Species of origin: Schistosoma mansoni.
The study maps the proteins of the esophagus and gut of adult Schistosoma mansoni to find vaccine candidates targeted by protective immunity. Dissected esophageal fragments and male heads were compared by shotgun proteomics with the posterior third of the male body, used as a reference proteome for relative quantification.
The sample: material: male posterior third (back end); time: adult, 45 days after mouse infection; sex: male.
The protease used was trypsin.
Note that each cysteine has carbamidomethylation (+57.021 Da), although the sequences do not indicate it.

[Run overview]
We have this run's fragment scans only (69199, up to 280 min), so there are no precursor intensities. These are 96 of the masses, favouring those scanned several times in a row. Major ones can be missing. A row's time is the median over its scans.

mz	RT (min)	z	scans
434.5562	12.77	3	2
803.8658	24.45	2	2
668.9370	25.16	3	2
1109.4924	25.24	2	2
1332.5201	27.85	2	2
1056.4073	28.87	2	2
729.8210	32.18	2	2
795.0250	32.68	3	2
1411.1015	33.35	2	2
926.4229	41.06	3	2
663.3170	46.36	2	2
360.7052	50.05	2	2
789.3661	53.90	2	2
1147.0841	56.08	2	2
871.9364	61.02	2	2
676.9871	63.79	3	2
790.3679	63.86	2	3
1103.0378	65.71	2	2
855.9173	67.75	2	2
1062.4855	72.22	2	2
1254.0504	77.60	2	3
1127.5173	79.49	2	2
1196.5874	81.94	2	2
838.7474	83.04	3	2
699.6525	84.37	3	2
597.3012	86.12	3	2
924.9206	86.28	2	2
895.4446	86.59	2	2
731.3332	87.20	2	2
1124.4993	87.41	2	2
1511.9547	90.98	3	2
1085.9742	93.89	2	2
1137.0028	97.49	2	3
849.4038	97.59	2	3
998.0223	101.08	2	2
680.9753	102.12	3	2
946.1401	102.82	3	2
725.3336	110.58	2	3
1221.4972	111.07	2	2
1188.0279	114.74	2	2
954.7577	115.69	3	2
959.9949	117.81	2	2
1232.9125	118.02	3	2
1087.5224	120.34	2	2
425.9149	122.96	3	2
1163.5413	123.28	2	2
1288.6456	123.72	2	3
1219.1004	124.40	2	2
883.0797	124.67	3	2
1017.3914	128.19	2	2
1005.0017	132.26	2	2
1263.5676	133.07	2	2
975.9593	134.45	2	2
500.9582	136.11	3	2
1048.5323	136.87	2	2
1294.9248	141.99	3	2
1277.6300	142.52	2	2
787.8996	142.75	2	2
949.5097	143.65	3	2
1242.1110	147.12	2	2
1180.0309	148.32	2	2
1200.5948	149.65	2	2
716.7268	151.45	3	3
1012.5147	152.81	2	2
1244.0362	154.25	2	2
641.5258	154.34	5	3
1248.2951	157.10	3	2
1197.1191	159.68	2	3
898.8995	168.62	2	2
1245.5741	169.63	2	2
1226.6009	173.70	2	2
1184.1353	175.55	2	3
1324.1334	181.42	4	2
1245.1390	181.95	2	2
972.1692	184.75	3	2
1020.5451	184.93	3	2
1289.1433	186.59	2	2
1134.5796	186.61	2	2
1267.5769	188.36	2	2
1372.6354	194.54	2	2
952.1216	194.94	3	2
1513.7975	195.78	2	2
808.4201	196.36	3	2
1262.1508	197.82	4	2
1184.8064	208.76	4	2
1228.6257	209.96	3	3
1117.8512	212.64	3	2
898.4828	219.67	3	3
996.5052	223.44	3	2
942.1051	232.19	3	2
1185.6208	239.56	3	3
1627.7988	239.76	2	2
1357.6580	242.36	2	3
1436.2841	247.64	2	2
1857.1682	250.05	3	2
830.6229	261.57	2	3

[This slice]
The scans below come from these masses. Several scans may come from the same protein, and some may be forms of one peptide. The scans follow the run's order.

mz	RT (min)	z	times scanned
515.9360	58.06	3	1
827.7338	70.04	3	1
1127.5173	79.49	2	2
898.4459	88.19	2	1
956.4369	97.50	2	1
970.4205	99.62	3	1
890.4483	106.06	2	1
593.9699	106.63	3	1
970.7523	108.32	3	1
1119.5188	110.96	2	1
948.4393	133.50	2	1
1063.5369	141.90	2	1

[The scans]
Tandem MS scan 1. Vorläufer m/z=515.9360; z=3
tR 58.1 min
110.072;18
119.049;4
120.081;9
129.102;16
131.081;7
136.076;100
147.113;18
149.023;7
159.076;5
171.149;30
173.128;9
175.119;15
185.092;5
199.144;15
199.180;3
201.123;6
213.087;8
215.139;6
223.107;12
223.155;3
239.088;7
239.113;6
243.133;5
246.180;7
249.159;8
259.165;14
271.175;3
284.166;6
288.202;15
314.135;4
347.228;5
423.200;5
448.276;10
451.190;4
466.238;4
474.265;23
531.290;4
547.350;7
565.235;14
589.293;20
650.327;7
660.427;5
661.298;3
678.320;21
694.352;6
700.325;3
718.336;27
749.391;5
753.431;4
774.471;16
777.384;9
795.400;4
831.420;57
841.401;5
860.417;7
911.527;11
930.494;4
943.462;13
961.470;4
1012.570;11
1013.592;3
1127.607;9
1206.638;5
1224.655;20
Suggested sequence: ASYPDTHNIVTTVK - 99%
Fragment annotation: Imm-Y at 136.076, PDTHNI internal at 678.320, y(11) at 1224.655, Imm-H at 110.072, y(1) at 147.113, y(7) at 774.471, y(1)-H2O at 129.102, PDTHN internal at 565.235, y(8) at 911.527, y(9) at 1012.570, y(4) at 448.276, y(10) at 1127.607, a(2) at 131.081, y(2) at 246.180, y(3) at 347.228, y(6) at 660.427, b(2) at 159.076, y(11)-H2O at 1206.638, PDTH internal at 451.190, PDT internal at 314.135, THNI internal at 466.238

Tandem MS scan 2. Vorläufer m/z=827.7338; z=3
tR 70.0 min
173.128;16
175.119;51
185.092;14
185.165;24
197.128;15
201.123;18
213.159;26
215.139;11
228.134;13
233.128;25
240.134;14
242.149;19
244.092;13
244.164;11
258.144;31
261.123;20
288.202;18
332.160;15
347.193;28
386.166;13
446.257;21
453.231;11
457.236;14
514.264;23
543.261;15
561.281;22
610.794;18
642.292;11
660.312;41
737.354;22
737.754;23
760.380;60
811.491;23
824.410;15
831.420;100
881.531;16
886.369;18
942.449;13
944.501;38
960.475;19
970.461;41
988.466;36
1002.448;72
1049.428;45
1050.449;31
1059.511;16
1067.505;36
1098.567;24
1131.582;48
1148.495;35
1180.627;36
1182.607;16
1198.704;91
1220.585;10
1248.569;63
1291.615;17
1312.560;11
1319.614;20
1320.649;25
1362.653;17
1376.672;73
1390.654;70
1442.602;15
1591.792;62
Suggested sequence: VKADRDESSPYAAM[Oxidation]LAAQDVAEK - 99%
Fragment annotation: y(8) at 831.420, b(13) at 1390.654, b(11) at 1248.569, y(7) at 760.380, b(12)++ at 660.312, b(9)-H2O at 970.461, y(9) at 944.501, b(9) at 988.466, b(10)-H2O at 1067.505, y(2)-H2O at 258.144, y(3) at 347.193, y(11)-CH4SO at 1098.567, y(5) at 561.281, y(4) at 446.257, b(12) at 1319.614, a(9) at 960.475, a(12) at 1291.615, a(13) at 1362.653, b(10)++ at 543.261, PYA internal at 332.160, AAQD internal at 386.166, a(11) at 1220.585

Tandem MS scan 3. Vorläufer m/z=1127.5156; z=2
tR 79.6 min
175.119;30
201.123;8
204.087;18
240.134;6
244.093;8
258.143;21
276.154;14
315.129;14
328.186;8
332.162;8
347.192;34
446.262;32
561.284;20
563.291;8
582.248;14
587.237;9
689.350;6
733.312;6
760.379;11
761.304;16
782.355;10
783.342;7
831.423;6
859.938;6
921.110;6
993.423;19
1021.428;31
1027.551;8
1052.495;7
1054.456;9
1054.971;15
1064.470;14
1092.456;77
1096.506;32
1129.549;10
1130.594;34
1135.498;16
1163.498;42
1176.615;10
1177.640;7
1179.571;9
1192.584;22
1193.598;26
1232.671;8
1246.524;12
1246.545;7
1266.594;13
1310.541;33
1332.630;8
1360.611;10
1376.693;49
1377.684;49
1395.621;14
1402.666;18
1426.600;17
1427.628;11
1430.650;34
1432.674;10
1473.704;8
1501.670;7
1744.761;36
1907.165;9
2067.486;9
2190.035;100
Relative to scan 2, this peptide measures about 227.16 Da lighter. Shared peaks include that scan's y(3), y(4), y(5), y(7) and y(8). Shifted by that mass: scan 2's b(9) to 761.304 (b(7) here), b(11) to 1021.428 (b(9) here), b(12) to 1092.456 (b(10) here), b(13) to 1163.498 (b(11) here).
Suggested sequence: ADRDESSPYAAM[Oxidation]LAAQDVAEK - 99%
Fragment annotation: b(10) at 1092.456, b(11) at 1163.498, b(17)-CH4SO at 1744.761, y(3) at 347.192, b(14)-CH4SO at 1430.650, b(12) at 1310.541, y(4) at 446.262, b(9) at 1021.428, y(2)-H2O at 258.143, y(5) at 561.284, a(9) at 993.423, b(7) at 761.304, a(11) at 1135.498, y(2) at 276.154, AQD internal at 315.129, b(11)++ at 582.248, b(12)-CH4SO at 1246.524, y(7) at 760.379, b(5) at 587.237, b(20)++ at 1054.456, PYA internal at 332.162, b(15)++ at 783.342, a(7) at 733.312, y(6) at 689.350, y(8) at 831.423

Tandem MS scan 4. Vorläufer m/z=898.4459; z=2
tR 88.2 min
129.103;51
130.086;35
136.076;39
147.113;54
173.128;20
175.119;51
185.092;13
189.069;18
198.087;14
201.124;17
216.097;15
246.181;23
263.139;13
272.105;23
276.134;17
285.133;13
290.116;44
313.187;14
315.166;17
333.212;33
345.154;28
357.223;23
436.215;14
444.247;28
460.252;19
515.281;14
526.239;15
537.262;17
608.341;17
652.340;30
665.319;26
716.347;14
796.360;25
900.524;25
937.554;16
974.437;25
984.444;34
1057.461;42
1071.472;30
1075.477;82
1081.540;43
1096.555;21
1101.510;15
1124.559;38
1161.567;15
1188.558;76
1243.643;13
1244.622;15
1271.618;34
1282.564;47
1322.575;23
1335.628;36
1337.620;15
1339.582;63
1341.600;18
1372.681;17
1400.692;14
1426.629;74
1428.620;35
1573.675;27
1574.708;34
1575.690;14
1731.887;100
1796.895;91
Suggested sequence: SLRPM[Oxidation]DEETIFQSVK - 99%
Fragment annotation: b(9) at 1075.477, b(10) at 1188.558, y(1) at 147.113, y(1)-H2O at 129.103, b(9)-H2O at 1057.461, b(10)-CH4SO at 1124.559, b(11) at 1335.628, y(1)-NH3 at 130.086, y(3) at 333.212, b(6)-CH4SO at 652.340, y(4)-NH3 at 444.247, b(8) at 974.437, y(2) at 246.181, b(3) at 357.223, a(2) at 173.128, b(2) at 201.124, QSV internal at 315.166, y(5) at 608.341, b(6) at 716.347

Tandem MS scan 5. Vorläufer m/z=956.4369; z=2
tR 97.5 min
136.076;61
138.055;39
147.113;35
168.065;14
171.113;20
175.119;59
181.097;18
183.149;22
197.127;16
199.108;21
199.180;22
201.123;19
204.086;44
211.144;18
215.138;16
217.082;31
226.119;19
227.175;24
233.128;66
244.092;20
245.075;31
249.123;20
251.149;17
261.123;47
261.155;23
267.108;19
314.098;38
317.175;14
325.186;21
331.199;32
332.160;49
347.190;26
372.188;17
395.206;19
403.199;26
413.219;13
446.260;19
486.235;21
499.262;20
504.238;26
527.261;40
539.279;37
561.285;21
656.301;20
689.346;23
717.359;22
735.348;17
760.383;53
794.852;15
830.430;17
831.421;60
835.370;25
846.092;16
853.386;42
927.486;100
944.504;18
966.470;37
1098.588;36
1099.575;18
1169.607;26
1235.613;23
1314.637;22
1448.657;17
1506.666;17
Compared with scan 3, this peptide measures about 342.16 Da lighter. The peaks in common include scan 3's y(3), y(4), y(5), y(6), y(7) and y(8). Shifted by that mass: scan 3's b(5) to 245.075 (b(2) here).
Suggested sequence: DESSPYAAM[Oxidation]LAAQDVAEK - 99%
Fragment annotation: y(9)-NH3 at 927.486, Imm-Y at 136.076, y(8) at 831.421, y(7) at 760.383, PYA internal at 332.160, b(3)-H2O at 314.098, y(1) at 147.113, b(2) at 245.075, a(2) at 217.082, PYAA internal at 403.199, y(12)-CH4SO at 1169.607, y(3) at 347.190, y(6) at 689.346, y(5) at 561.285, y(4) at 446.260, y(9) at 944.504

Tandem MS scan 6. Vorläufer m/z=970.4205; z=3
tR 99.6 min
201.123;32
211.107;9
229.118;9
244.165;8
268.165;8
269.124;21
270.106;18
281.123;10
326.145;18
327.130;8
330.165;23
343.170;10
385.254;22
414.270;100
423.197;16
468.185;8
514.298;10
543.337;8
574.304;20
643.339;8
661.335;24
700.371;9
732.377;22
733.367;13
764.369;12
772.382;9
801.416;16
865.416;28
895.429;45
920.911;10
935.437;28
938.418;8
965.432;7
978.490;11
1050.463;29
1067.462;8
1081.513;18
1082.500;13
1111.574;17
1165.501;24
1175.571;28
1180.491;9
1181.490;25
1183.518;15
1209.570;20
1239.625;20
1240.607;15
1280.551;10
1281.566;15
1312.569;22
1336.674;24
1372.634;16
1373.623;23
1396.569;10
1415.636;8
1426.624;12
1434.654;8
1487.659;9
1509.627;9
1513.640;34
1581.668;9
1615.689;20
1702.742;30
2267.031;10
Suggested sequence: GPNGCSAGVAAQHSQDYGAWYASCPGLK - 90%
Fragment annotation: y(4) at 414.270, y(8) at 895.429, y(15) at 1702.742, y(6) at 661.335, y(7) at 732.377, y(25)-NH3++ at 1312.569, b(3) at 269.124, y(5) at 574.304, y(11) at 1209.570, b(4) at 326.145, y(9) at 1081.513, y(12) at 1372.634, y(27)++ at 1426.624, y(13) at 1487.659, HSQD internal at 468.185, PGL internal at 268.165

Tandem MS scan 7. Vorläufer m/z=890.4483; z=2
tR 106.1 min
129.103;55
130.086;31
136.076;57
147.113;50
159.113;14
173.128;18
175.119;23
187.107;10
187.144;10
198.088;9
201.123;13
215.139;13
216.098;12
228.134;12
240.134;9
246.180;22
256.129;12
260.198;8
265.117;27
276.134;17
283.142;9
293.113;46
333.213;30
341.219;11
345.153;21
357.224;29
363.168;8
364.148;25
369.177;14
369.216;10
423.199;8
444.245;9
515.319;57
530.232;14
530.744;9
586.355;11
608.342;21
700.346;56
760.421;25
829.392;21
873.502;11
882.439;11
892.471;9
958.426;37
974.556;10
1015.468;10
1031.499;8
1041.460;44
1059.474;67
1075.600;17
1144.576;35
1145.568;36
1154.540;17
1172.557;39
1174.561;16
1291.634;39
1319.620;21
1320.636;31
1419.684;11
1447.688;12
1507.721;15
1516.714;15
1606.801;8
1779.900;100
Compared with scan 4, the neutral mass is about 16.00 Da lighter. The peaks in common include scan 4's b(2), b(3), y(1), y(2), y(3) and y(5). Moved by the same mass: that scan's b(6) to 700.346, b(8) to 958.426, b(9) to 1059.474, b(10) to 1172.557, b(11) to 1319.620.
Suggested sequence: SLRPMDEETIFQSVK - 99%
Fragment annotation: precursor at 1779.900, b(9) at 1059.474, b(6) at 700.346, y(1)-H2O at 129.103, y(1) at 147.113, b(9)-H2O at 1041.460, a(11) at 1291.634, b(10) at 1172.557, b(8) at 958.426, y(1)-NH3 at 130.086, y(3) at 333.213, b(3) at 357.224, y(2) at 246.180, b(11) at 1319.620, y(5) at 608.342, b(7) at 829.392, FQS-H2O internal at 345.153, a(2) at 173.128, b(10)-H2O at 1154.540, b(13)-H2O at 1516.714, b(9)++ at 530.232, b(2) at 201.123, b(12) at 1447.688, a(12) at 1419.684, y(4)-NH3 at 444.245, FQS internal at 363.168

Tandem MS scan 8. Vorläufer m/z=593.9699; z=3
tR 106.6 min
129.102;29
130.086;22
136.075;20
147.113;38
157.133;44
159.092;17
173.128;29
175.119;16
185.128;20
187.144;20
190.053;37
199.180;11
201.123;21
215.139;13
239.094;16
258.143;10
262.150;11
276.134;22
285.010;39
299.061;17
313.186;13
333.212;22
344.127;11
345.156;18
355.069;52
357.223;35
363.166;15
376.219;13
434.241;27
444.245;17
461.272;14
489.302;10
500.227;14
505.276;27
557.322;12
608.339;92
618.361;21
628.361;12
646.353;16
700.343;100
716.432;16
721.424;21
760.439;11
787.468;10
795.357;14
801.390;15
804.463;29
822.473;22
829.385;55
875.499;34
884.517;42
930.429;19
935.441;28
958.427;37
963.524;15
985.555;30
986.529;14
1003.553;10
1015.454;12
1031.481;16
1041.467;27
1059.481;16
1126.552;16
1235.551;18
The same neutral mass as scan 7, in a different charge state. The peaks in common include scan 7's b(3), b(6), b(7), b(8), b(9), y(1), y(3) and y(5).
Suggested sequence: SLRPMDEETIFQSVK - 99%
Fragment annotation: b(6) at 700.343, y(5) at 608.339, b(7) at 829.385, y(1) at 147.113, b(8) at 958.427, b(3) at 357.223, y(1)-H2O at 129.102, a(2) at 173.128, y(7)-H2O at 804.463, b(9)-H2O at 1041.467, y(3) at 333.212, y(1)-NH3 at 130.086, y(7) at 822.473, y(6) at 721.424, b(2) at 201.123, a(8) at 930.429, FQS-H2O internal at 345.156, y(4)-NH3 at 444.245, a(9) at 1031.481, b(9) at 1059.481, a(7) at 801.390, FQS internal at 363.166, y(4) at 461.272, RPMD internal at 500.227, PMD internal at 344.127

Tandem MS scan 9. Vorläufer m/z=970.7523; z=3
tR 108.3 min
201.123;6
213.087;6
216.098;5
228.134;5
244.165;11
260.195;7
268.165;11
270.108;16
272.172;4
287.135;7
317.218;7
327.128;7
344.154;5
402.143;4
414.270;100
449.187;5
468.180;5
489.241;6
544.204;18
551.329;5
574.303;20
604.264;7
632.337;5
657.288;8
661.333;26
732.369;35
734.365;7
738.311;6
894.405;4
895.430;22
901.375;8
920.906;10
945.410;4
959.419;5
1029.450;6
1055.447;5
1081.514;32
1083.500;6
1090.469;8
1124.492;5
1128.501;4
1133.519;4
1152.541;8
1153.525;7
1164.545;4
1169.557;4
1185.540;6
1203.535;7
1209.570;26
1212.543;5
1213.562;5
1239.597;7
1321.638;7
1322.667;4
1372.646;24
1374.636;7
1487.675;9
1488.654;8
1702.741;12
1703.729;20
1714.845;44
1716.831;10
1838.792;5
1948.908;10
Compared with scan 6, the neutral mass is about 1.00 Da heavier. Shared peaks include that scan's y(6), y(7), y(8), y(9), y(11), y(12), y(13) and y(15).
Suggested sequence: GPN[Deamidated]GCSAGVAAQHSQDYGAWYASCPGLK - 95%
Fragment annotation: y(4) at 414.270, y(7) at 732.369, y(9) at 1081.514, y(6) at 661.333, y(11) at 1209.570, y(12) at 1372.646, y(8) at 895.430, y(5) at 574.303, b(3) at 270.108, y(15) at 1702.741, PGL internal at 268.165, y(13) at 1487.675, y(10) at 1152.541, y(23)-H2O++ at 1203.535, y(2) at 260.195, b(4) at 327.128, y(3) at 317.218, PN[Deamidated] internal at 213.087, SQ internal at 216.098, AGV internal at 228.134, y(23)++ at 1212.543, HSQD internal at 468.180, y(21)++ at 1133.519, SCPG internal at 402.143

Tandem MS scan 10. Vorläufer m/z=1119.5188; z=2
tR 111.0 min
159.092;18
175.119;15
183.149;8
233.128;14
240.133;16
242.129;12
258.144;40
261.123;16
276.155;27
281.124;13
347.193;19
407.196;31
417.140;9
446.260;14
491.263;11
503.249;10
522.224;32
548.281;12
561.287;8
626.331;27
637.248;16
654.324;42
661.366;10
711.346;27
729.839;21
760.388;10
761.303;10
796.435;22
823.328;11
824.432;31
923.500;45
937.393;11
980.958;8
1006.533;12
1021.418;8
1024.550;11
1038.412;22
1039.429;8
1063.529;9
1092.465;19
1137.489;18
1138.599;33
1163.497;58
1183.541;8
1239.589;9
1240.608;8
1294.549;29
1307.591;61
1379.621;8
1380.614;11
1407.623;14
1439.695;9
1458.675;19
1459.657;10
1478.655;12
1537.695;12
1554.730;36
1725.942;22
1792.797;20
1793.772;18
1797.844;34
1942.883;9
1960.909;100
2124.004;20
Against scan 3, the neutral mass is about 15.99 Da lighter. Recurring here: scan 3's b(9), b(10), b(11), y(2), y(3), y(4), y(5) and y(7). Moved by the same mass: that scan's b(12) to 1294.549.
Suggested sequence: ADRDESSPYAAMLAAQDVAEK - 99%
Fragment annotation: b(11) at 1163.497, y(2)-H2O at 258.144, b(12) at 1294.549, y(2) at 276.155, b(17) at 1792.797, y(3) at 347.193, b(10) at 1092.465, y(4) at 446.260, b(13) at 1407.623, b(14) at 1478.655, a(13) isotope at 1380.614, y(7) at 760.388, b(7) at 761.303, a(13) at 1379.621, y(5) at 561.287, b(9) at 1021.418

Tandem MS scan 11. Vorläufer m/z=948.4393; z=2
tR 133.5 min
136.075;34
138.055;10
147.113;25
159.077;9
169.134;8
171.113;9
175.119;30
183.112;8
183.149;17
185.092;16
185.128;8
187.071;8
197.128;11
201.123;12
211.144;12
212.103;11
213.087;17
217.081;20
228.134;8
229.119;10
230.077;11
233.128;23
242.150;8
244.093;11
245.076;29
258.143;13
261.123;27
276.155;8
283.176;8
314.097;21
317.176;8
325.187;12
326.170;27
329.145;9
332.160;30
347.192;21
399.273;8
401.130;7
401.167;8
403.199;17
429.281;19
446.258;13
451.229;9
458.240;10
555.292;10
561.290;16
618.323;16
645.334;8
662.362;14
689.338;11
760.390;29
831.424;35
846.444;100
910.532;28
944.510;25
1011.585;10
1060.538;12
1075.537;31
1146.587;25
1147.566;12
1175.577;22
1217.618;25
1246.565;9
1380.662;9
Compared with scan 5, the neutral mass is about 16.00 Da lighter. Shared peaks include that scan's y(1), y(3), y(4), y(5), y(6), y(7), y(8) and y(9).
Suggested sequence: DESSPYAAMLAAQDVAEK - 99%
Fragment annotation: y(8) at 831.424, Imm-Y at 136.075, y(10) at 1075.537, PYA internal at 332.160, y(7) at 760.390, b(2) at 245.076, y(12) at 1217.618, y(1) at 147.113, y(9) at 944.510, y(11) at 1146.587, b(3)-H2O at 314.097, y(3) at 347.192, a(2) at 217.081, PYAA internal at 403.199, y(5) at 561.290, y(4) at 446.258, y(2)-H2O at 258.143, y(6) at 689.338, y(13) at 1380.662, y(2) at 276.155, ESSP internal at 401.167, b(4)-H2O at 401.130

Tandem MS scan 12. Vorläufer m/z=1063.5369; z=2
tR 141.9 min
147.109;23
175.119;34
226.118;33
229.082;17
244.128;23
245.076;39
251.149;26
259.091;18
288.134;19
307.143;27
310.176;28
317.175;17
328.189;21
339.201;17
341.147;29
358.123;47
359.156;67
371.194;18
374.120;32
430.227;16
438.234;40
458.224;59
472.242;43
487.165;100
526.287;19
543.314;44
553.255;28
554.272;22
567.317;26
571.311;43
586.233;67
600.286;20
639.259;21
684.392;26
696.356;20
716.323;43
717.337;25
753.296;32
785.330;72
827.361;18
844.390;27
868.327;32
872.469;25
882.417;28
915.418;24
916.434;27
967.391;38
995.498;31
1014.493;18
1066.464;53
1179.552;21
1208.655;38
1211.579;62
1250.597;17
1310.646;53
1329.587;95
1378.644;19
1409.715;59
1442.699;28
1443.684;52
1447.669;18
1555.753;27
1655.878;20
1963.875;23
Suggested sequence: DKDVIILGEEVAQYDGAYK - 99%
Fragment annotation: y(12) at 1329.587, b(3) at 359.156, b(4) at 458.224, a(5) at 543.314, b(5) at 571.311, y(6) at 716.323, y(4) at 438.234, b(2)-H2O at 226.118, b(3)-H2O at 341.147, y(2) at 310.176, y(13) at 1442.699, y(5) at 553.255, y(7) at 844.390, y(14) at 1555.753, b(6) at 684.392, y(8) at 915.418, b(2) at 244.128, b(5)-NH3 at 554.272, DVI internal at 328.189, y(9) at 1014.493, y(7)-NH3 at 827.361, a(4) at 430.227

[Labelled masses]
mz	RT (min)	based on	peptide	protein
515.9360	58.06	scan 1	ASYPDTHNIVTTVK	Pyruvate dehydrogenase E1 component subunit beta (A0A3Q0KBK2)
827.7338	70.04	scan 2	VKADRDESSPYAAM[Oxidation]LAAQDVAEK	Putative 40s ribosomal protein S14 (G4VHS0)
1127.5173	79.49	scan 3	ADRDESSPYAAM[Oxidation]LAAQDVAEK	Putative 40s ribosomal protein S14 (G4VHS0)
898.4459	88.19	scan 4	SLRPM[Oxidation]DEETIFQSVK	Pyruvate dehydrogenase E1 component subunit beta (A0A3Q0KBK2)
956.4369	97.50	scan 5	DESSPYAAM[Oxidation]LAAQDVAEK	Putative 40s ribosomal protein S14 (G4VHS0)
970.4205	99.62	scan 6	GPNGCSAGVAAQHSQDYGAWYASCPGLK	Pyruvate dehydrogenase E1 component subunit beta (A0A3Q0KBK2)
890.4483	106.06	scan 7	SLRPMDEETIFQSVK	Pyruvate dehydrogenase E1 component subunit beta (A0A3Q0KBK2)
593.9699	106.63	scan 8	SLRPMDEETIFQSVK	Pyruvate dehydrogenase E1 component subunit beta (A0A3Q0KBK2)
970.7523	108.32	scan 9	GPN[Deamidated]GCSAGVAAQHSQDYGAWYASCPGLK	Pyruvate dehydrogenase E1 component subunit beta (A0A3Q0KBK2)
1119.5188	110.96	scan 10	ADRDESSPYAAMLAAQDVAEK	Putative 40s ribosomal protein S14 (G4VHS0)
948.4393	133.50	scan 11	DESSPYAAMLAAQDVAEK	Putative 40s ribosomal protein S14 (G4VHS0)
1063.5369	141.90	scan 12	DKDVIILGEEVAQYDGAYK	Pyruvate dehydrogenase E1 component subunit beta (A0A3Q0KBK2)

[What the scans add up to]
- Scans 1, 4, 6, 7, 8, 9 and 12: 4 peptides of Pyruvate dehydrogenase E1 component subunit beta (A0A3Q0KBK2). These scans cover residues 51-69, 147-174, 271-285 and 342-355 of its 361 residues.
- Scans 2, 3, 5, 10 and 11: 3 peptides of Putative 40s ribosomal protein S14 (G4VHS0). These scans cover residues 63-85 of its 152 residues.